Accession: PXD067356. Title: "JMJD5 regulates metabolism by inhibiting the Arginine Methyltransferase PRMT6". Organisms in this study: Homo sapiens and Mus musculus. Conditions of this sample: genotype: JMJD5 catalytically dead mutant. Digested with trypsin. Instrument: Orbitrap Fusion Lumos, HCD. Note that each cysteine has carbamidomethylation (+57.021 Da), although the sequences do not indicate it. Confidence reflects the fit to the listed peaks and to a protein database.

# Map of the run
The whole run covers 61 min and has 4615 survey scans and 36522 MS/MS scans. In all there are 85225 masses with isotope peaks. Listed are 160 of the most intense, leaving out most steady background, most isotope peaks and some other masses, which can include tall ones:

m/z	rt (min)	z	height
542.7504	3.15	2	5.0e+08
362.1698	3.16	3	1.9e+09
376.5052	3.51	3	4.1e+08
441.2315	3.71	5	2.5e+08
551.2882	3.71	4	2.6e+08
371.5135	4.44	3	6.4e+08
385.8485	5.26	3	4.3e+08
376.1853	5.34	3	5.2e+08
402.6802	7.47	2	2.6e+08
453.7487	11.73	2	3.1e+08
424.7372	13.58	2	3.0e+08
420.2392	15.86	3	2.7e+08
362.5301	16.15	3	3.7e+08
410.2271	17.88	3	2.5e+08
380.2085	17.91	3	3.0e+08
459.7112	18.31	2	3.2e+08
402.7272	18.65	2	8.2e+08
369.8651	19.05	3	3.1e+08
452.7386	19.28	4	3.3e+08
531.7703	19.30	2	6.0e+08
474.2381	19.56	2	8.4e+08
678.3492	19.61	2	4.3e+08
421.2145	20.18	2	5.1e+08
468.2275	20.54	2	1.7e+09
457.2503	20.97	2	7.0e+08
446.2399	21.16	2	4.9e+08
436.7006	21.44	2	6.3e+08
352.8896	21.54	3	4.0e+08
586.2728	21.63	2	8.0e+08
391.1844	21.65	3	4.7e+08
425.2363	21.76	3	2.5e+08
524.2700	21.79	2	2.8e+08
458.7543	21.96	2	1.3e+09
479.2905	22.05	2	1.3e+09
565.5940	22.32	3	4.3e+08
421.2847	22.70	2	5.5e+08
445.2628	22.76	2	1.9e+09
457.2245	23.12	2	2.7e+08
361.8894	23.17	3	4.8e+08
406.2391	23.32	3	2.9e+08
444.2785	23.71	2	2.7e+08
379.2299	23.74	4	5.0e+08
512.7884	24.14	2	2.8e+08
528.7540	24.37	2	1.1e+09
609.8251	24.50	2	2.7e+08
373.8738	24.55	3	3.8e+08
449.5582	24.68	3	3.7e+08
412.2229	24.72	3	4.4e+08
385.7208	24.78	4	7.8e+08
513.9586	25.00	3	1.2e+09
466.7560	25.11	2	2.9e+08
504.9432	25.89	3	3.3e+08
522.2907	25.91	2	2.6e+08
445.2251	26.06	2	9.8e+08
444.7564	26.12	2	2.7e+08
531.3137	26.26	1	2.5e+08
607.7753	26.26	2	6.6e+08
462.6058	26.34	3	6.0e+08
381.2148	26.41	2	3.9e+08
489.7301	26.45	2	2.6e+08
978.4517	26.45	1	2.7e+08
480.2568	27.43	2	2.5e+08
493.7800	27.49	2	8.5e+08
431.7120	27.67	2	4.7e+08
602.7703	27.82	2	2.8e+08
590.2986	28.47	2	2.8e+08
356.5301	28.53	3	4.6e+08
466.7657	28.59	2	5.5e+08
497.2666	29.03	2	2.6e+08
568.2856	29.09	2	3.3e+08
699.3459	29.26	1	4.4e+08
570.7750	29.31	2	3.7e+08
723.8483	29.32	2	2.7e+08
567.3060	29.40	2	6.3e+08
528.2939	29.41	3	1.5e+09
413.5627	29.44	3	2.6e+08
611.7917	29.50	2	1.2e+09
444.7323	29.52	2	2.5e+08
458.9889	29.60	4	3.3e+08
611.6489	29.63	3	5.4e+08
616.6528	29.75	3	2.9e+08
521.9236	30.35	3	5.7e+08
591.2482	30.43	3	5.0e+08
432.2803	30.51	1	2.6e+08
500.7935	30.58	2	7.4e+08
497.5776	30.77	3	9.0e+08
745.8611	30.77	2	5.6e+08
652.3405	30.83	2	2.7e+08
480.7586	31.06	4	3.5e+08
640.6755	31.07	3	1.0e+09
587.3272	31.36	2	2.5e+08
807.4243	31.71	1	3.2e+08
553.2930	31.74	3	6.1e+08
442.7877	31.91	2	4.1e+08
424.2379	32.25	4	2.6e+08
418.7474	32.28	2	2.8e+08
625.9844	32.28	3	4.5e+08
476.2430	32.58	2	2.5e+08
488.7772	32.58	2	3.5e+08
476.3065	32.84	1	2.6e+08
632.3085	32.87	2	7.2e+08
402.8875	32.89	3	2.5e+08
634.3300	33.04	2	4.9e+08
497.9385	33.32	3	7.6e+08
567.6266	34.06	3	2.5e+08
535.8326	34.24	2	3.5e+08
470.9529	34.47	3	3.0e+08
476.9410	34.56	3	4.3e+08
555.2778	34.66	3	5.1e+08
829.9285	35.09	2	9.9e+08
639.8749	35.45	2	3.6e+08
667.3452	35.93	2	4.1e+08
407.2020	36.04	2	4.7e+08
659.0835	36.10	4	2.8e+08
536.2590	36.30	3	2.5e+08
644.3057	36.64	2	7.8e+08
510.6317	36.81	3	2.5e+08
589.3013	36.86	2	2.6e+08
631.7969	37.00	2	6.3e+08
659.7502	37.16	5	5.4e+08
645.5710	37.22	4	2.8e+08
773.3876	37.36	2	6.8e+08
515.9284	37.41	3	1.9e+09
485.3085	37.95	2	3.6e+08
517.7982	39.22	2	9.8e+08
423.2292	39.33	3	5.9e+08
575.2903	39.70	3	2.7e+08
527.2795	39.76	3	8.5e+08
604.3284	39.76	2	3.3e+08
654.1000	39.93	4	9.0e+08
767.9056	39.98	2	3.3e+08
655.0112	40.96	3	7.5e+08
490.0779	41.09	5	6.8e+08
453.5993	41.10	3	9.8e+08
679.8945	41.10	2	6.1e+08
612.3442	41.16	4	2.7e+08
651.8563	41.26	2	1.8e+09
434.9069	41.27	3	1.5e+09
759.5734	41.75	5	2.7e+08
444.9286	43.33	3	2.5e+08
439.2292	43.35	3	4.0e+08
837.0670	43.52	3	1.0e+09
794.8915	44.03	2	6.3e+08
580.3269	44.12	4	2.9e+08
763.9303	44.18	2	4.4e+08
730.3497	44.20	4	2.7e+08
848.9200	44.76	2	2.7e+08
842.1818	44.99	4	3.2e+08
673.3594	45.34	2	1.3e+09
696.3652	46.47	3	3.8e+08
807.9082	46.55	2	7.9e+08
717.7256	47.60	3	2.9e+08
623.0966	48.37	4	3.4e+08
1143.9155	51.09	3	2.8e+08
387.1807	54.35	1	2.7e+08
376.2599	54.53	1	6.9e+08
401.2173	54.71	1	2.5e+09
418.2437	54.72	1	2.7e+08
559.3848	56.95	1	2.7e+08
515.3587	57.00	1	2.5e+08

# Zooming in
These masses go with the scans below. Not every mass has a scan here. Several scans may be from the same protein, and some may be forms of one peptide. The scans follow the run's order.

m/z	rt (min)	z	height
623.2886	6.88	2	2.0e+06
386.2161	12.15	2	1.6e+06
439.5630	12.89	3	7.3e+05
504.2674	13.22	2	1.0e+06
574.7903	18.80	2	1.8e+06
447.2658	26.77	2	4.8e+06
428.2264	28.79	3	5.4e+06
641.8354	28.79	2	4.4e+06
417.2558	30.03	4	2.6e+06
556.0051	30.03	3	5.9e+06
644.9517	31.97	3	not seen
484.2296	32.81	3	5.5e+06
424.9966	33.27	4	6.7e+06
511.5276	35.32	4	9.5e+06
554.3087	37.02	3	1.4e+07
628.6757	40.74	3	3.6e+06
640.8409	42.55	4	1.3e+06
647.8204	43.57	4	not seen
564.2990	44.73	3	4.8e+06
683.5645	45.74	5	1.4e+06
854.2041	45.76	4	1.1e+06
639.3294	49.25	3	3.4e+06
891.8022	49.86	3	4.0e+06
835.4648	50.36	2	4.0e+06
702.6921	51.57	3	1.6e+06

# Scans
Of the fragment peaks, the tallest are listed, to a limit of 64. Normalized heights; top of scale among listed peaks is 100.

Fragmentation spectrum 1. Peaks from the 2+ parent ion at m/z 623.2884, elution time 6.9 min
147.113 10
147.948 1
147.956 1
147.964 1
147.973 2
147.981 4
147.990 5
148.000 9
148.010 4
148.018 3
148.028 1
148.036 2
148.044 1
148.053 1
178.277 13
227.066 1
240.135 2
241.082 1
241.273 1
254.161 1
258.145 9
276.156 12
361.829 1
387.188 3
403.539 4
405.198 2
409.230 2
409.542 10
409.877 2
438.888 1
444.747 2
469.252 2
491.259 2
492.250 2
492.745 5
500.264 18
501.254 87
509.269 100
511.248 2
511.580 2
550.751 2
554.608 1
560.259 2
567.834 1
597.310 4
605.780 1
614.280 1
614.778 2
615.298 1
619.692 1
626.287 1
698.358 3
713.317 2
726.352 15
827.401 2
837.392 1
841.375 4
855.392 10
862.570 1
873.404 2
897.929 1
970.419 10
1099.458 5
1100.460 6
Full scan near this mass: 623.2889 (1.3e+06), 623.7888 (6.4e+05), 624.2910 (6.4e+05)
Assigned peaks: 147.113 = y1 +K, 276.156 = y2 +E, 405.198 = y3 +E, 501.254 = y8++, 626.287 = b5, 713.317 = b6 +S, 841.375 = b7 +Q, 970.419 = b8 +E, 1099.458 = b9 +E, 258.145 = y2-H2O, 387.188 = y3-H2O, 492.250 = y8-H2O++, 492.745 = y8-NH3++, 227.066 = b2-H2O, 614.280 = parent-H2O++, 614.778 = parent-NH3++, 469.252 = int(PRQS), 597.310 = int(PRQSQ), 726.352 = int(PRQSQE), 1100.460 = b9 isotope
Proposed peptide: (+42.01)-SDPRQSQEEK
Confidence: firm

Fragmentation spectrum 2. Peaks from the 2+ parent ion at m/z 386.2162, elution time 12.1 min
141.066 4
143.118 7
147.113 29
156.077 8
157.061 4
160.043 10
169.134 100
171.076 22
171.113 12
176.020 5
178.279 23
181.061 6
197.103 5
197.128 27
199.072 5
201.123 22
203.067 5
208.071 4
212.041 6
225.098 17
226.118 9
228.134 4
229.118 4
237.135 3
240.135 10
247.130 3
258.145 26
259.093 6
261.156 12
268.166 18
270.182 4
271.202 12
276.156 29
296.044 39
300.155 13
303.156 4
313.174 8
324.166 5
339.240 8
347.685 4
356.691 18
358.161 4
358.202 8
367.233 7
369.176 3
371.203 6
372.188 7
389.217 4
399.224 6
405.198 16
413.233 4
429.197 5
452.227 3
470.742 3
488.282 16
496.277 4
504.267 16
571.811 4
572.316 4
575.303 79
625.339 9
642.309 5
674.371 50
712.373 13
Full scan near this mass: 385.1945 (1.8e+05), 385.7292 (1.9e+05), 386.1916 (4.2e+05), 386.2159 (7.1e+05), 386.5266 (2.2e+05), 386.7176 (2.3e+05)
Assigned peaks: 147.113 = y1 +K, 276.156 = y2 +E, 405.198 = y3 +E, 504.267 = y4 +V, 575.303 = y5 +A, 674.371 = y6 +V, 197.128 = b2 +PV, 268.166 = b3 +A, 367.233 = b4 +V, 496.277 = b5 +E, 258.145 = y2-H2O, 169.134 = a2, 339.240 = a4, 143.118 = int(VA-CO), 171.113 = int(VA), 201.123 = int(VE-CO), 229.118 = int(VE), 259.093 = int(EE), 270.182 = int(VAV), 300.155 = int(AVE), 358.161 = int(VEE), 399.224 = int(VAVE), 429.197 = int(AVEE)
Proposed peptide: PVAVEEK
Confidence: firm

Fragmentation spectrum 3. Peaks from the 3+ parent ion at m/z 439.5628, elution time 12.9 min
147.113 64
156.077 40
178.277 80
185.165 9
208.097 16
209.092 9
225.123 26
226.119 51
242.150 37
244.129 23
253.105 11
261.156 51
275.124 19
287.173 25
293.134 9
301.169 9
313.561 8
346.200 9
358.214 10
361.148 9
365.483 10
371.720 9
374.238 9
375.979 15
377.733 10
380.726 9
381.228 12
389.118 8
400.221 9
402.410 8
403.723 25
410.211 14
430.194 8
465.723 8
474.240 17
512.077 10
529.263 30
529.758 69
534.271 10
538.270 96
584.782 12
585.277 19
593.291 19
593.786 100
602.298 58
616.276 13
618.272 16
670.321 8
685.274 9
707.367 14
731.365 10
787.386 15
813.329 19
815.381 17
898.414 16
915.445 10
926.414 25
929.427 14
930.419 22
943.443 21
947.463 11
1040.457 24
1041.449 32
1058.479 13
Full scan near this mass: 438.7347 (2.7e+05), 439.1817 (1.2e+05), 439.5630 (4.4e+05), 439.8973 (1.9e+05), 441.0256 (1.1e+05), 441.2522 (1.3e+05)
Assigned peaks: 147.113 = y1 +K, 261.156 = y2 +N, 374.238 = y3 +L, 534.271 = y4 +C, 410.211 = y6++ +RE, 474.240 = y7++ +Q, 538.270 = y8++ +Q, 602.298 = y9++ +Q, 242.150 = b2 +LQ, 943.443 = b7, 244.129 = y2-NH3, 465.723 = y7-NH3++, 529.263 = y8-H2O++, 529.758 = y8-NH3++, 593.291 = y9-H2O++, 593.786 = y9-NH3++, 225.123 = b2-NH3, 926.414 = b7-NH3, 915.445 = a7
Proposed peptide: LQQQRECLNK
Confidence: firm

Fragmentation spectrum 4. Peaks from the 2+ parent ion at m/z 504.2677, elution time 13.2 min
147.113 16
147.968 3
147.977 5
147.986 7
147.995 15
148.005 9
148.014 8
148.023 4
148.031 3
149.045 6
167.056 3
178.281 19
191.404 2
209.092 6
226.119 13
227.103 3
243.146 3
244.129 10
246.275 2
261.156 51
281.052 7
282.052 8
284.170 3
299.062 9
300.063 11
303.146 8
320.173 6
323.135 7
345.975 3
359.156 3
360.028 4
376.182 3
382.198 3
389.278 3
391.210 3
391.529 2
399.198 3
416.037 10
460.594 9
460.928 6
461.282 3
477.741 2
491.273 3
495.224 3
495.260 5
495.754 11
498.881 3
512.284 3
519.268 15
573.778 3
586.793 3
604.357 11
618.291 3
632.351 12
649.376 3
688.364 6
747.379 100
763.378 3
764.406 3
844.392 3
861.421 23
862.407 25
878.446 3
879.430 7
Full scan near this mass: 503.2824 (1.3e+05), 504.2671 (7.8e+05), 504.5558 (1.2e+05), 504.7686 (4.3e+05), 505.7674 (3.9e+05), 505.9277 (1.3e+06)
Assigned peaks: 147.113 = y1 +K, 261.156 = y2 +N, 376.182 = y3 +D, 688.364 = y6 +AQL, 320.173 = b2 +YR, 391.210 = b3 +A, 519.268 = b4 +Q, 632.351 = b5 +L, 747.379 = b6 +D, 861.421 = b7 +N, 243.146 = y2-H2O, 244.129 = y2-NH3, 359.156 = y3-NH3, 303.146 = b2-NH3, 844.392 = b7-NH3, 491.273 = a4, 604.357 = a5, 495.260 = parent-H2O++, 495.754 = parent-NH3++
Proposed peptide: YRAQLDNK
Confidence: firm

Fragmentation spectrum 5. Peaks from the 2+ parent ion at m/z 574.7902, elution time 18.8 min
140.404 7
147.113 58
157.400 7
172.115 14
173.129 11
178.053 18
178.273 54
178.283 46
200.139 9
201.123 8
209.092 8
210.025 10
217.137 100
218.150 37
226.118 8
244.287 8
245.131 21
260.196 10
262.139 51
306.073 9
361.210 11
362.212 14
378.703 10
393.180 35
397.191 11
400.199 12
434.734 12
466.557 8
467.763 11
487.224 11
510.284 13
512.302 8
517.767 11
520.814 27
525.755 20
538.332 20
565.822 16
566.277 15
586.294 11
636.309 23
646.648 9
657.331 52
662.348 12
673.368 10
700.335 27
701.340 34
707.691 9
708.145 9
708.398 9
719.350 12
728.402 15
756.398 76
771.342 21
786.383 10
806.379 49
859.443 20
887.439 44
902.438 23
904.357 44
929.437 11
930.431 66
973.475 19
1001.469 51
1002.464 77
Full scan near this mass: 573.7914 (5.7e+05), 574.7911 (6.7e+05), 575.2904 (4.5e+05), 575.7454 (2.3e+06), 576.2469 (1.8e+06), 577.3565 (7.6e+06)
Assigned peaks: 147.113 = y1 +K, 262.139 = y2 +D, 393.180 = y3 +M, 662.348 = y6 +VAV, 487.224 = b4, 586.294 = b5 +V, 657.331 = b6 +A, 756.398 = b7 +V, 378.703 = b7++, 887.439 = b8 +M, 1002.464 = b9 +D, 728.402 = a7, 859.443 = a8, 566.277 = parent-NH3++
Proposed peptide: RNSEVAVMDK
Confidence: firm

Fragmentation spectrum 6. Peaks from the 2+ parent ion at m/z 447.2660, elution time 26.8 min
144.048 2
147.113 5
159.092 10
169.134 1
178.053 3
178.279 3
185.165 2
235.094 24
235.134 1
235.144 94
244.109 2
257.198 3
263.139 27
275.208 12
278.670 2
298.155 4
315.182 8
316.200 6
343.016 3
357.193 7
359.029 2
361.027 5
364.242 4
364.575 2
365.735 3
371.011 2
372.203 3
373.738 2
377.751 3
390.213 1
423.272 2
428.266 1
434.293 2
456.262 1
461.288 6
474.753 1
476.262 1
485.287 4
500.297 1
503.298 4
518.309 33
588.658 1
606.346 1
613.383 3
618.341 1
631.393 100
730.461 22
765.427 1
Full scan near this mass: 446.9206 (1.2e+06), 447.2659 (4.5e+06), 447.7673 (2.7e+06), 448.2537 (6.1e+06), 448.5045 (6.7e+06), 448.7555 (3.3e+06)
Assigned peaks: 147.113 = y1 +K, 275.208 = y2 +K, 461.288 = y3 +W, 518.309 = y4 +G, 631.393 = y5 +I, 316.200 = y5++, 730.461 = y6 +V, 365.735 = y6++, 263.139 = b2 +YV, 257.198 = y2-H2O, 500.297 = y4-H2O, 235.144 = a2, 244.109 = int(GW), 315.182 = int(WK), 357.193 = int(IGW), 372.203 = int(GWK), 456.262 = int(VIGW), 485.287 = int(IGWK), 159.092 = imm(W)
Proposed peptide: YVIGWKK
Confidence: firm

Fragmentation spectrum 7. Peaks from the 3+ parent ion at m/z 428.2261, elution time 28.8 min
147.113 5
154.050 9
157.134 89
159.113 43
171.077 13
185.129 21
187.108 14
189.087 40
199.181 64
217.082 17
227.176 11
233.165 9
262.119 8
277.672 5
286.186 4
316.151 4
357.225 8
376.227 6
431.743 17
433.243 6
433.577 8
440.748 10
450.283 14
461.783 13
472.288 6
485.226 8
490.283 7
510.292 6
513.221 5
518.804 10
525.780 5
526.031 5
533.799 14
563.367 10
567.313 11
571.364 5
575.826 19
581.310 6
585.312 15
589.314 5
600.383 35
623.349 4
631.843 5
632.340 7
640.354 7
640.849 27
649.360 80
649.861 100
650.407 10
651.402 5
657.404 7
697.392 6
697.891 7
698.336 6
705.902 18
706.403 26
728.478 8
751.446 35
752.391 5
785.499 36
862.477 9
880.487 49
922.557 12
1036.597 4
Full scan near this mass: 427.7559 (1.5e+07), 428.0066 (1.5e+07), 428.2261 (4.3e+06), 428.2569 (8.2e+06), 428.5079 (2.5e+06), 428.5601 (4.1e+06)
Assigned peaks: 147.113 = y1 +K, 450.283 = y3 +FR, 563.367 = y4 +L, 751.446 = y6 +TS, 376.227 = y6++, 880.487 = y7 +E, 440.748 = y7++, 490.283 = y8++ +V, 533.799 = y9++ +S, 217.082 = b2 +SE, 286.186 = y2-NH3, 862.477 = y7-H2O, 431.743 = y7-H2O++, 589.314 = y10-H2O++, 189.087 = a2, 316.151 = int(ESV)
Proposed peptide: SESVETSLFRK
Confidence: firm
Likely interfering peptide: AILIFNNHGKPRLSK/4 at m/z 427.76, with 185.129 = b2, 600.383 = y5, 728.478 = y6, 785.499 = y7, 922.557 = y8, 1036.597 = y9

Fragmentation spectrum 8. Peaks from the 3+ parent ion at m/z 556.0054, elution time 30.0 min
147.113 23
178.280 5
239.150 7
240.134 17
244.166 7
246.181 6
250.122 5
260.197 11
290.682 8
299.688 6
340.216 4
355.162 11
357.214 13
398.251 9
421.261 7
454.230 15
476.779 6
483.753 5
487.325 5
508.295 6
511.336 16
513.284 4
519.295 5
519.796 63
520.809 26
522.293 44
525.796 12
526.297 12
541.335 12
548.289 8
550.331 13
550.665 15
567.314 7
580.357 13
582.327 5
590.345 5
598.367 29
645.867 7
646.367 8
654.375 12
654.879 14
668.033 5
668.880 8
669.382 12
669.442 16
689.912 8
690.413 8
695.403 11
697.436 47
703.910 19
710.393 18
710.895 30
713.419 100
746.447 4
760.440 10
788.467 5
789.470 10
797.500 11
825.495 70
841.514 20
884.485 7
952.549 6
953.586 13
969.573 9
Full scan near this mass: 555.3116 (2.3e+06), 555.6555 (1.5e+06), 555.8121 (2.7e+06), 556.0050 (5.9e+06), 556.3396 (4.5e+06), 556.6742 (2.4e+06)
Assigned peaks: 147.113 = y1 +K, 260.197 = y2 +I, 487.325 = y4 +QV, 244.166 = y4++, 713.419 = y6 +PE, 357.214 = y6++, 841.514 = y7 +K, 421.261 = y7++, 969.573 = y8 +Q, 398.251 = b3 +RLQ, 511.336 = b4 +L, 598.367 = b5 +S, 299.688 = b5++, 697.436 = b6 +V, 825.495 = b7 +Q, 953.586 = b8 +K, 590.345 = b10++ +PE, 654.375 = b11++ +Q, 703.910 = b12++ +V, 695.403 = y6-H2O, 952.549 = y8-NH3, 476.779 = y8-NH3++, 689.912 = y12-H2O++, 746.447 = y13-H2O++, 580.357 = b5-H2O, 290.682 = b5-H2O++, 340.216 = b6-H2O++, 645.867 = b11-NH3++, 669.442 = a6, 797.500 = a7, 550.331 = parent-NH3+++, 355.162 = int(PEQ), 454.230 = int(PEQV), 567.314 = int(PEQVI), 550.665 = parent-NH3+++ isotope, 646.367 = b11-NH3++ isotope, 654.879 = b11++ isotope, 690.413 = y12-H2O++ isotope
Proposed peptide: RLQLSVQKPEQVIK
Confidence: firm

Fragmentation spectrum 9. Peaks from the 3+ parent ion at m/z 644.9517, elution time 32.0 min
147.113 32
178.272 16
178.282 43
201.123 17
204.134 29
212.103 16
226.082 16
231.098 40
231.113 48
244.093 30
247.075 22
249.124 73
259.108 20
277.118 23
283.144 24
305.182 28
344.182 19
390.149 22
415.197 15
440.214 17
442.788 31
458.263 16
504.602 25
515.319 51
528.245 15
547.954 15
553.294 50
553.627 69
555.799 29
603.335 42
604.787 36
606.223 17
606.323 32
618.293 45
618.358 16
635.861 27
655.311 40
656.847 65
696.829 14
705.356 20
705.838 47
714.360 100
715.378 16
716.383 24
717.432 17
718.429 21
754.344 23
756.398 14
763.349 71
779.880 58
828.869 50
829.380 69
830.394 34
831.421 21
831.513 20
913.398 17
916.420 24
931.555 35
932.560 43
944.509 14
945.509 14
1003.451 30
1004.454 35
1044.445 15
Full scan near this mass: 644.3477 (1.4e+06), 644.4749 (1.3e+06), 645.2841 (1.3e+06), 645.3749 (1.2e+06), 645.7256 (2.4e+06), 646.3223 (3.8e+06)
Assigned peaks: 147.113 = y1 +K, 204.134 = y2 +G, 305.182 = y3 +T, 515.319 = y5 +PL, 604.787 = y11++, 655.311 = y12++ +T, 705.838 = y13++ +T, 763.349 = y14++ +D, 828.869 = y15++ +M, 277.118 = b2 +EF, 201.123 = y4-NH3++, 555.799 = y11-H3PO4++, 606.323 = y12-H3PO4++, 656.847 = y13-H3PO4++, 696.829 = y13-H2O++, 714.360 = y14-H3PO4++, 754.344 = y14-H2O++, 779.880 = y15-H3PO4++, 259.108 = b2-H2O, 390.149 = b3-H2O, 606.223 = b5-H2O, 249.124 = a2, 247.075 = int(MD)
Proposed peptide: EFMDTTGERSPS(+79.97)PLTGK
Confidence: tentative
Close rivals: EFMDTTGERS(+79.97)PSPLTGK, tentative

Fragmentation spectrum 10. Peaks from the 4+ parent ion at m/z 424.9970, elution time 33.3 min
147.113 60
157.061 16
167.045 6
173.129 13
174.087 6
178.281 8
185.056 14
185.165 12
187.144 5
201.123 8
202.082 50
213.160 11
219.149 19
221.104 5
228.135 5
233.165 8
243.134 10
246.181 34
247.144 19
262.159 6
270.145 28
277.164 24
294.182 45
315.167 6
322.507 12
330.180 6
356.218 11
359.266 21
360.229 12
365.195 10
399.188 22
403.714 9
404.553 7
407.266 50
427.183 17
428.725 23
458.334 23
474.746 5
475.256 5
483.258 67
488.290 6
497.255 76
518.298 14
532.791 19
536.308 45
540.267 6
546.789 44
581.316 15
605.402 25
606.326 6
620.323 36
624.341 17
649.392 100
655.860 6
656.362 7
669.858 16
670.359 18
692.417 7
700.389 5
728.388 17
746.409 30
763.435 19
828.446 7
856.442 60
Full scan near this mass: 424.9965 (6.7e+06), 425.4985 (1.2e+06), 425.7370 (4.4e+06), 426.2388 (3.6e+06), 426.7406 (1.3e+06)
Assigned peaks: 147.113 = y1 +K, 246.181 = y2 +V, 359.266 = y3 +I, 458.334 = y4 +V, 605.402 = y5 +F, 201.123 = b2 +SI, 581.316 = b5 +RSH, 728.388 = b6 +F, 856.442 = b7 +Q, 428.725 = b7++, 497.255 = b8++ +H, 546.789 = b9++ +V, 620.323 = b10++ +F, 669.858 = b11++ +V, 173.129 = a2, 700.389 = a6, 828.446 = a7, 360.229 = int(FVI), 365.195 = int(QHV), 670.359 = b11++ isotope
Proposed peptide: SIRSHFQHVFVIVK
Confidence: firm
Likely interfering peptide: SNLELFK/2 at m/z 425.74, with 202.082 = b2, 294.182 = y2, 315.167 = b3, 407.266 = y3, 536.308 = y4, 649.392 = y5, 763.435 = y6

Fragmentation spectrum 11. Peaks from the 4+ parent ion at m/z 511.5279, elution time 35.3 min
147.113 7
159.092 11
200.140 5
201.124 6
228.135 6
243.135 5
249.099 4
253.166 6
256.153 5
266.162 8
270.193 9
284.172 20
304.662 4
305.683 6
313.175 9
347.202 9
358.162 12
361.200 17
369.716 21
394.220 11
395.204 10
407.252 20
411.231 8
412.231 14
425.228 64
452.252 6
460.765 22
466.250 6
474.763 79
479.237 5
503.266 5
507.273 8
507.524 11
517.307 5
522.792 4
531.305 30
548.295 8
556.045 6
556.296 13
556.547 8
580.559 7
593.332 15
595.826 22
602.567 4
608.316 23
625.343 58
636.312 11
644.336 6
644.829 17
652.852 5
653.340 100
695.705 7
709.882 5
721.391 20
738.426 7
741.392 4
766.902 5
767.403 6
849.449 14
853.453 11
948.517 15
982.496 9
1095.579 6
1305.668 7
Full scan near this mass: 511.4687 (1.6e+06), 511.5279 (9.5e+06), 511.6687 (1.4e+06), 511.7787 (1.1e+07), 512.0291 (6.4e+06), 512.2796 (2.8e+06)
Assigned peaks: 147.113 = y1 +K, 284.172 = y2 +H, 412.231 = y3 +Q, 256.153 = y4++ +V, 625.343 = y5 +N, 313.175 = y5++, 738.426 = y6 +I, 369.716 = y6++, 853.453 = y7 +D, 982.496 = y8 +E, 1095.579 = y9 +L, 548.295 = y9++, 270.193 = b2 +LR, 407.252 = b3 +H, 593.332 = b4 +W, 721.391 = b5 +Q, 361.200 = b5++, 849.449 = b6 +Q, 425.228 = b6++, 948.517 = b7 +V, 474.763 = b7++, 531.305 = b8++ +L, 595.826 = b9++ +E, 1305.668 = b10 +D, 653.340 = b10++, 709.882 = b11++ +I, 766.902 = b12++ +N, 266.162 = y2-H2O, 394.220 = y3-H2O, 395.204 = y3-NH3, 608.316 = y5-NH3, 304.662 = y5-NH3++, 652.852 = y11-H2O++, 253.166 = b2-NH3, 466.250 = b7-NH3++, 522.792 = b8-NH3++, 644.336 = b10-H2O++, 644.829 = b10-NH3++, 507.273 = parent-NH3++++, 200.140 = int(QV-CO), 228.135 = int(QV), 243.135 = int(LE), 358.162 = int(LED), 479.237 = int(NVQH), 159.092 = imm(W), 507.524 = parent-NH3++++ isotope, 767.403 = b12++ isotope
Proposed peptide: LRHWQQVLEDINVQHK
Confidence: firm

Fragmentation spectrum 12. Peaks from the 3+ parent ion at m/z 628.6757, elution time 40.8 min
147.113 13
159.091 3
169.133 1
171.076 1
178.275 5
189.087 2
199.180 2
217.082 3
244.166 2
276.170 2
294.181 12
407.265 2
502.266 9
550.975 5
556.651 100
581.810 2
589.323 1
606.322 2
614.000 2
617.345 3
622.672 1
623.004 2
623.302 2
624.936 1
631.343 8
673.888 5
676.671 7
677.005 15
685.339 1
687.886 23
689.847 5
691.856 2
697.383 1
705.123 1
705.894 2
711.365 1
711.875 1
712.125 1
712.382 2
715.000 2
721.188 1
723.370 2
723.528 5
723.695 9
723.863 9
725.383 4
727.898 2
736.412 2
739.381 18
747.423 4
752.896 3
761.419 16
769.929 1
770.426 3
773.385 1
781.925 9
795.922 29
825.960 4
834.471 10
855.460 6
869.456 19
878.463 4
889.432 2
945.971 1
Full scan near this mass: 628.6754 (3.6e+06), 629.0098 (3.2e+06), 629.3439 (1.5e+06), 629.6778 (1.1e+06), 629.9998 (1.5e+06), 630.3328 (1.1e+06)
Assigned peaks: 147.113 = y1 +K, 294.181 = y2 +F, 407.265 = y3 +L, 736.412 = y13++, 834.471 = y15++ +PV, 556.651 = y15+++, 217.082 = b2 +TD, 689.847 = b13++, 739.381 = b14++ +V, 795.922 = b15++ +L, 869.456 = b16++ +F, 276.170 = y2-H2O, 727.898 = y13-NH3++, 825.960 = y15-NH3++, 189.087 = a2, 622.672 = parent-H2O+++, 623.004 = parent-NH3+++
Proposed peptide: TDPVTGRSRGFGFVLFK
Confidence: good

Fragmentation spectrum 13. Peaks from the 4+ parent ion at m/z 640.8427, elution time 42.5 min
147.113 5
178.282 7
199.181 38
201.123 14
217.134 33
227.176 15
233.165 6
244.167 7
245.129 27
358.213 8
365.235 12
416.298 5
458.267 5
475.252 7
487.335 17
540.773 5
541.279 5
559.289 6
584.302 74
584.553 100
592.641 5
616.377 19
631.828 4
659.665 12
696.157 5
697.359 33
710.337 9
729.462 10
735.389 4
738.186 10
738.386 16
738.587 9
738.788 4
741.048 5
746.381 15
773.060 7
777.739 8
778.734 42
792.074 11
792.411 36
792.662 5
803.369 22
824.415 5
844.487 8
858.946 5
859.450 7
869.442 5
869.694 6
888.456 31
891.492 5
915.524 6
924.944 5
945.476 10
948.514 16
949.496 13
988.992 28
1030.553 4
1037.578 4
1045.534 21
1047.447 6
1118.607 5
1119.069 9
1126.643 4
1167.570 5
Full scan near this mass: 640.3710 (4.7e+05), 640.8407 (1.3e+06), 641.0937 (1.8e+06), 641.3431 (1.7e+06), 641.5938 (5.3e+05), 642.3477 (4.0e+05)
Assigned peaks: 147.113 = y1 +K, 416.298 = y3 +LR, 487.335 = y4 +A, 616.377 = y5 +E, 729.462 = y6 +L, 365.235 = y6++, 844.487 = y7 +D, 915.524 = y8 +A, 458.267 = y8++, 1030.553 = y9 +D, 888.456 = y15++, 592.641 = y15+++, 945.476 = y16++ +N, 988.992 = y17++ +S, 659.665 = y17+++, 1045.534 = y18++ +L, 697.359 = y18+++, 1119.069 = y19++ +F, 746.381 = y19+++, 778.734 = y20+++ +P, 584.302 = y20++++, 227.176 = b2 +LL, 858.946 = b15++, 199.181 = a2, 201.123 = int(LS), 217.134 = int(PF-CO), 245.129 = int(PF), 358.213 = int(LPF), 559.289 = int(PFLSN), 584.553 = y20++++ isotope, 859.450 = b15++ isotope
Proposed peptide: LLPFLSNPYRNQSDADLEALRK
Confidence: firm

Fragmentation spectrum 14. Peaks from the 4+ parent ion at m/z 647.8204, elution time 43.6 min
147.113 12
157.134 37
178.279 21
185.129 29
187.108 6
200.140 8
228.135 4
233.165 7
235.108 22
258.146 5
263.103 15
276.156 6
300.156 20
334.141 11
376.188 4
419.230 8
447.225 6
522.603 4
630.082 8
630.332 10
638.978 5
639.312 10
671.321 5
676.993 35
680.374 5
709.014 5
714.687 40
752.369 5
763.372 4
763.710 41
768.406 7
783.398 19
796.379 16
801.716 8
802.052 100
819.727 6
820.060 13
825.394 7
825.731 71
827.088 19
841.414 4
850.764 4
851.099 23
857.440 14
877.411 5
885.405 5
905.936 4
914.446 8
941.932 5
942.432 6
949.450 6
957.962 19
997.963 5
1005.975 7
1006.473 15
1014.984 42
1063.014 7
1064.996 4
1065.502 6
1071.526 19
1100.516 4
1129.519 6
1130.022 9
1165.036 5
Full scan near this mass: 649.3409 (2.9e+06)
Assigned peaks: 147.113 = y1 +K, 276.156 = y2 +E, 783.398 = y13++, 522.603 = y13+++, 914.446 = y15++ +FD, 957.962 = y16++ +S, 638.978 = y16+++, 1014.984 = y17++ +N, 676.993 = y17+++, 1071.526 = y18++ +L, 714.687 = y18+++, 763.710 = y19+++ +F, 802.052 = y20+++ +D, 825.731 = y21+++ +A, 185.129 = b2 +IA, 300.156 = b3 +D, 447.225 = b4 +F, 258.146 = y2-H2O, 905.936 = y15-NH3++, 949.450 = y16-NH3++, 1005.975 = y17-H2O++, 1006.473 = y17-NH3++, 1063.014 = y18-NH3++, 157.134 = a2, 419.230 = a4, 200.140 = int(LN-CO), 228.135 = int(LN), 235.108 = int(SF), 263.103 = int(DF), 334.141 = int(ADF), 376.188 = int(DFL), 639.312 = y16+++ isotope
Proposed peptide: IADFLNSFDMSCRSRLATLNEK
Confidence: good

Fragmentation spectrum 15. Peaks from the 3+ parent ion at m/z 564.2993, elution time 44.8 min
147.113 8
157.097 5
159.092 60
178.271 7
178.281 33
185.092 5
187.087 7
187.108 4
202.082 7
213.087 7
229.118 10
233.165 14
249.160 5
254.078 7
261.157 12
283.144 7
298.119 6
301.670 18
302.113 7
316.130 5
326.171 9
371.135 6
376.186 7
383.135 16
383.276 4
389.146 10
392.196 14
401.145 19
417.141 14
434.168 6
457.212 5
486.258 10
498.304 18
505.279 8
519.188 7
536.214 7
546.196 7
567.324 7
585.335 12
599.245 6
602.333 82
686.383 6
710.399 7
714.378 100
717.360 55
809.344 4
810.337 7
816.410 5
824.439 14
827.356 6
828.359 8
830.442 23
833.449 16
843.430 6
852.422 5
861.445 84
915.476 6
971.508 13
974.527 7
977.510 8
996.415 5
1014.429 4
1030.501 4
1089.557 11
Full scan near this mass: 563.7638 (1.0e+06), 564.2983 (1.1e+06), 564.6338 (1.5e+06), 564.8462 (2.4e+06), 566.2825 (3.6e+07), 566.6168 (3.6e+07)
Assigned peaks: 147.113 = y1 +K, 261.157 = y2 +N, 392.196 = y3 +M, 505.279 = y4 +L, 602.333 = y5 +P, 301.670 = y5++, 717.360 = y6 +D, 830.442 = y7 +I, 977.510 = y8 +F, 383.276 = b3 +RLL, 498.304 = b4 +D, 585.335 = b5 +S, 714.378 = b6 +E, 861.445 = b7 +F, 974.527 = b8 +I, 1089.557 = b9 +D, 567.324 = b5-H2O, 843.430 = b7-H2O, 686.383 = a6, 833.449 = a7, 185.092 = int(DP-CO), 213.087 = int(DP), 229.118 = int(LD), 326.171 = int(IDP), 376.186 = int(FID), 457.212 = int(DPLM)
Proposed peptide: RLLDSEFIDPLMNK
Confidence: firm

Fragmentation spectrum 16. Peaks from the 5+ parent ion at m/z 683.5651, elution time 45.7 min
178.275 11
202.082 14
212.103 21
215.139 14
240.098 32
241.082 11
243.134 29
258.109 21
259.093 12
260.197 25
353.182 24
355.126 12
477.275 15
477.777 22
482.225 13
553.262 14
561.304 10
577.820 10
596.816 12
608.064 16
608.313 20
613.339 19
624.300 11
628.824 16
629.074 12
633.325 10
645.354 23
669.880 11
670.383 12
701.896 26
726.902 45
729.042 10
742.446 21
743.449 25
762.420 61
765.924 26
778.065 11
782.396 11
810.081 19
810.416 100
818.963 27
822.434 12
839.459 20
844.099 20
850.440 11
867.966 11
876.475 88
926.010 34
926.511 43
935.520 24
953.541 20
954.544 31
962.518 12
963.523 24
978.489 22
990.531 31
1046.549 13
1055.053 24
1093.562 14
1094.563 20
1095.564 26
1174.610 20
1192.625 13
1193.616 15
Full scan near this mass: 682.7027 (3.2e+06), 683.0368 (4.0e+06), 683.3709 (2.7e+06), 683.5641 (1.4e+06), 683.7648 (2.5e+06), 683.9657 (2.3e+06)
Assigned peaks: 260.197 = y2 +LK, 561.304 = y4 +WD, 577.820 = y9++, 613.339 = y10++ +A, 669.880 = y11++ +L, 726.902 = y12++ +N, 762.420 = y13++ +A, 818.963 = y14++ +L, 876.475 = y15++ +D, 926.010 = y16++ +V, 990.531 = y17++ +E, 1055.053 = y18++ +E, 258.109 = b2 +EQ, 1093.562 = b10, 1192.625 = b11 +V, 596.816 = b11++, 782.396 = b14++ +IEE, 867.966 = y15-NH3++, 1046.549 = y18-NH3++, 240.098 = b2-H2O, 241.082 = b2-NH3, 353.182 = b3-H2O, 482.225 = b4-H2O, 553.262 = b5-H2O, 624.300 = b6-H2O, 978.489 = b9-H2O, 1174.610 = b11-H2O, 215.139 = int(LE-CO), 243.134 = int(LE), 259.093 = int(EE), 670.383 = y11++ isotope, 926.511 = y16++ isotope
Proposed peptide: EQLEAAKPEPVIEEVDLANLAPRKPDWDLK
Confidence: firm

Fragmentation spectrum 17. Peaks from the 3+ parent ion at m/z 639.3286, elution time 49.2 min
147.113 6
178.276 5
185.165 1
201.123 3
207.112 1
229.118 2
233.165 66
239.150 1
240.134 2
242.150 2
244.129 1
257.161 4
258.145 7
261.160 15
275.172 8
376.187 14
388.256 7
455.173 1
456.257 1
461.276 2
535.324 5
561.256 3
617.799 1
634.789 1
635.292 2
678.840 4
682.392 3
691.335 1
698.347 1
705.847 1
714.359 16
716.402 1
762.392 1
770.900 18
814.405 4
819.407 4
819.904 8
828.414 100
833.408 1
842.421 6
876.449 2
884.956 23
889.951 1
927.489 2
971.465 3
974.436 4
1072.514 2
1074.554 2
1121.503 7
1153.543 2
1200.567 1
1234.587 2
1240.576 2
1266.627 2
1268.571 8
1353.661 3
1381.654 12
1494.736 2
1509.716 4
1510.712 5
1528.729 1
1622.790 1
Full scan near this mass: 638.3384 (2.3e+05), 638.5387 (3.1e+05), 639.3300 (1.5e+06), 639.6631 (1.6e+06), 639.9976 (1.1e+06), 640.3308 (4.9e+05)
Assigned peaks: 147.113 = y1 +K, 275.172 = y2 +Q, 388.256 = y3 +L, 535.324 = y4 +F, 682.392 = y5 +F, 842.421 = y6 +C, 971.465 = y7 +E, 1072.514 = y8 +T, 1200.567 = y9 +Q, 678.840 = y10++ +R, 714.359 = y11++ +A, 770.900 = y12++ +I, 828.414 = y13++ +D, 884.956 = y14++ +L, 261.160 = b2 +FL, 376.187 = b3 +D, 716.402 = b6 +IAR, 1074.554 = b9 +QTE, 1234.587 = b10 +C, 617.799 = b10++, 1381.654 = b11 +F, 691.335 = b11++, 1528.729 = b12 +F, 257.161 = y2-H2O, 258.145 = y2-NH3, 705.847 = y11-NH3++, 762.392 = y12-NH3++, 819.407 = y13-H2O++, 819.904 = y13-NH3++, 1510.712 = b12-H2O, 233.165 = a2, 1353.661 = a11, 201.123 = int(LD-CO), 229.118 = int(LD), 242.150 = int(LQ), 455.173 = int(CFF), 456.257 = int(DIAR)
Proposed peptide: FLDIARQTECFFLQK
Confidence: firm

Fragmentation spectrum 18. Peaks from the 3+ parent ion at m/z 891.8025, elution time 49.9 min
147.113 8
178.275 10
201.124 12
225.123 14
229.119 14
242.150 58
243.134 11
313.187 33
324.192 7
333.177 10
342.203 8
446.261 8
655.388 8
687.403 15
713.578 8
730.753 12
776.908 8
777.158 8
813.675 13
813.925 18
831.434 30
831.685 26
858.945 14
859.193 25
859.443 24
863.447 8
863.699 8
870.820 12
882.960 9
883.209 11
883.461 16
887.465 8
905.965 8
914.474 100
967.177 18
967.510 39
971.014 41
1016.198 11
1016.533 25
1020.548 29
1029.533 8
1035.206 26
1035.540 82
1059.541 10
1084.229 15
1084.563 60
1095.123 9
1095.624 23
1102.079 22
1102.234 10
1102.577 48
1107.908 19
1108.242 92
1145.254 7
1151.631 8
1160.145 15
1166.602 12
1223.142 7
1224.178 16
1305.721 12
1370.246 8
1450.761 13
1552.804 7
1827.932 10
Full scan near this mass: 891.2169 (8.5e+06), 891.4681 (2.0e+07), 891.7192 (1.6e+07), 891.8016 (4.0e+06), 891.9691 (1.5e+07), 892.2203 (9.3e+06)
Assigned peaks: 147.113 = y1 +K, 887.465 = y8, 1827.932 = y16, 914.474 = y16++, 971.014 = y17++ +I, 1020.548 = y18++ +V, 1102.079 = y19++ +Y, 1166.602 = y20++ +E, 1223.142 = y21++ +L, 229.119 = b2 +EV, 342.203 = b3 +L, 313.187 = y3-H2O, 905.965 = y16-NH3++, 324.192 = b3-H2O, 201.124 = a2, 1102.577 = y19++ isotope
Proposed peptide: EVLEYVIPELSIQCLRQASNSPK
Confidence: good

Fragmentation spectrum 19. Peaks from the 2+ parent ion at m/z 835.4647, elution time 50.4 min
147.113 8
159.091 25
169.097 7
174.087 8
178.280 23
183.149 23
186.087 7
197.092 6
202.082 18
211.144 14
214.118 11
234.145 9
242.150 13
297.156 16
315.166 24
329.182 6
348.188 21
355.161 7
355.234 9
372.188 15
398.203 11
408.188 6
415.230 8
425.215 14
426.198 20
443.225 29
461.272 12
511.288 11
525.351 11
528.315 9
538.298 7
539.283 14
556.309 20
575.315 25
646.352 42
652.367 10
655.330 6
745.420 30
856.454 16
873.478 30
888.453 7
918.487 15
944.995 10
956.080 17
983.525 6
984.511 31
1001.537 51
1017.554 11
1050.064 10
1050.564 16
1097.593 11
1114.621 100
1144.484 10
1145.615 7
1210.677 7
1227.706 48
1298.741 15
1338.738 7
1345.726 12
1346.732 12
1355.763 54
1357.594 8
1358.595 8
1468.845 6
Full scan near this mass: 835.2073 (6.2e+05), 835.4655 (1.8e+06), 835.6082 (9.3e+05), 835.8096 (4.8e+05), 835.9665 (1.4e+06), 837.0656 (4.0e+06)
Assigned peaks: 147.113 = y1 +K, 234.145 = y2 +S, 348.188 = y3 +N, 461.272 = y4 +L, 575.315 = y5 +N, 646.352 = y6 +A, 745.420 = y7 +V, 873.478 = y8 +Q, 1001.537 = y9 +Q, 1114.621 = y10 +L, 1227.706 = y11 +I, 1298.741 = y12 +A, 1355.763 = y13 +G, 1468.845 = y14 +L, 202.082 = b2 +NS, 315.166 = b3 +L, 372.188 = b4 +G, 443.225 = b5 +A, 556.309 = b6 +I, 856.454 = y8-NH3, 983.525 = y9-H2O, 984.511 = y9-NH3, 1097.593 = y10-NH3, 1210.677 = y11-NH3, 1338.738 = y13-NH3, 297.156 = b3-H2O, 355.161 = b4-NH3, 425.215 = b5-H2O, 426.198 = b5-NH3, 538.298 = b6-H2O, 539.283 = b6-NH3, 652.367 = b7-NH3, 174.087 = a2, 415.230 = a5, 528.315 = a6, 186.087 = int(AN), 242.150 = int(LQ), 329.182 = int(SLGA), 355.234 = int(ILQ)
Proposed peptide: NSLGAILQQVANLNSK
Confidence: firm

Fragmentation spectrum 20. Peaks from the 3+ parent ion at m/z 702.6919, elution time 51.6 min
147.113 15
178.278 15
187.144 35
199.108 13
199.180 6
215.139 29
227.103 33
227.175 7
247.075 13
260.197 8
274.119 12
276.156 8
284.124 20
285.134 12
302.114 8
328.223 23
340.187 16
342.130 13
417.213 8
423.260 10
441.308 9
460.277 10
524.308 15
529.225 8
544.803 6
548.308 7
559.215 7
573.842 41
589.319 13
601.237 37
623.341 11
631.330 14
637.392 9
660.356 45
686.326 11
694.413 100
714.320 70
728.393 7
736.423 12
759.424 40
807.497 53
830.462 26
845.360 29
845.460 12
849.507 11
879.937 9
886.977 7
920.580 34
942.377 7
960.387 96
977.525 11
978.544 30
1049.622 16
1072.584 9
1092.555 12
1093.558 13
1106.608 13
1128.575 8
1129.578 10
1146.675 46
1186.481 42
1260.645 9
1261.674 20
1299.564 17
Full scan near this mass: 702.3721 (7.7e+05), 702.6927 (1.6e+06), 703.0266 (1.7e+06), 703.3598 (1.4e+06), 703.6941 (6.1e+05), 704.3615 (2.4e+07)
Assigned peaks: 147.113 = y1 +K, 260.197 = y2 +I, 423.260 = y3 +Y, 524.308 = y4 +T, 637.392 = y5 +L, 694.413 = y6 +G, 807.497 = y7 +L, 920.580 = y8 +L, 1049.622 = y9 +E, 1146.675 = y10 +P, 573.842 = y10++, 285.134 = b2 +HF, 601.237 = b6, 714.320 = b7 +L, 845.360 = b8 +M, 960.387 = b9 +D, 529.225 = b10++ +P, 1186.481 = b11 +E, 1299.564 = b12 +L, 942.377 = b9-H2O, 686.326 = a7, 187.144 = int(LT-CO), 199.108 = int(PE-CO), 199.180 = int(LL-CO), 215.139 = int(LT), 227.103 = int(PE), 227.175 = int(LL), 247.075 = int(MD), 340.187 = int(PEL), 342.130 = int(DPE)
Proposed peptide: HFGSGDLMDPELLGLTYIK
Confidence: firm

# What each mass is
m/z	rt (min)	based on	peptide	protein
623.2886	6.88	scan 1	(+42.01)-SDPRQSQEEK	SIPA1L2
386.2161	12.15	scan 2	PVAVEEK	CCDC12
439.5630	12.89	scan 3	LQQQRECLNK	TP53BP2
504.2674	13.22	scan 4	YRAQLDNK	SIPA1L2
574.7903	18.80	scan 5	RNSEVAVMDK	TP53BP2
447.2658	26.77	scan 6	YVIGWKK	SIPA1L2
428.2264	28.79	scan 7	SESVETSLFRK	SIPA1L2
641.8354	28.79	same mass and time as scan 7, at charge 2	SESVETSLFRK	SIPA1L2
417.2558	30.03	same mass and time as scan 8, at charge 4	RLQLSVQKPEQVIK	MED28
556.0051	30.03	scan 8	RLQLSVQKPEQVIK	MED28
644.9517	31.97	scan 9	EFMDTTGERSPS(+79.97)PLTGK (site uncertain)	SIPA1L2
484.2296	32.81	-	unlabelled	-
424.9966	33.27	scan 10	SIRSHFQHVFVIVK	SIPA1L2
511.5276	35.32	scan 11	LRHWQQVLEDINVQHK	MED28
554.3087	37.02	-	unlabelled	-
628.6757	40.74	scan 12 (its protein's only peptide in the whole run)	TDPVTGRSRGFGFVLFK	HNRNPDL (rests on one peptide)
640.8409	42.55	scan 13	LLPFLSNPYRNQSDADLEALRK	TP53BP2
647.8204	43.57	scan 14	IADFLNSFDMSCRSRLATLNEK	BRK1
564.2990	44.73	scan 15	RLLDSEFIDPLMNK	ELL2
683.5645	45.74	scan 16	EQLEAAKPEPVIEEVDLANLAPRKPDWDLK	CCDC12
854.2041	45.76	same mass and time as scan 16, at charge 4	EQLEAAKPEPVIEEVDLANLAPRKPDWDLK	CCDC12
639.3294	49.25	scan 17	FLDIARQTECFFLQK	MED28
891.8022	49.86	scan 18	EVLEYVIPELSIQCLRQASNSPK	SIPA1L2
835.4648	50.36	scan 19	NSLGAILQQVANLNSK	ELL2
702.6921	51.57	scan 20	HFGSGDLMDPELLGLTYIK	SIPA1L2

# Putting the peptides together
- Scans 1, 4, 6, 7, 9, 10, 18 and 20: 8 peptides of Signal-induced proliferation-associated 1-like protein 2 (SIPA1L2, Q9P2F8). These scans cover residues 2-11, 284-294, 568-590, 653-660, 723-736, 1241-1259, 1396-1402 and 1641-1657 of its 1722 residues.
- Scans 2 and 16: 2 peptides of Coiled-coil domain-containing protein 12 (CCDC12, Q8WUD4). These scans cover residues 79-85 and 88-117 of its 166 residues.
- Scans 3, 5 and 13: 3 peptides of Apoptosis-stimulating of p53 protein 2 (TP53BP2, Q13625). These scans cover residues 284-303 and 702-723 of its 1128 residues.
- Scans 8, 11 and 17: 3 peptides of Mediator of RNA polymerase II transcription subunit 28 (MED28, Q9H204). These scans cover residues 84-112 and 136-151 of its 178 residues.
- Scans 15 and 19: 2 peptides of RNA polymerase II elongation factor ELL2 (ELL2, O00472). These scans cover residues 239-254 and 320-333 of its 640 residues.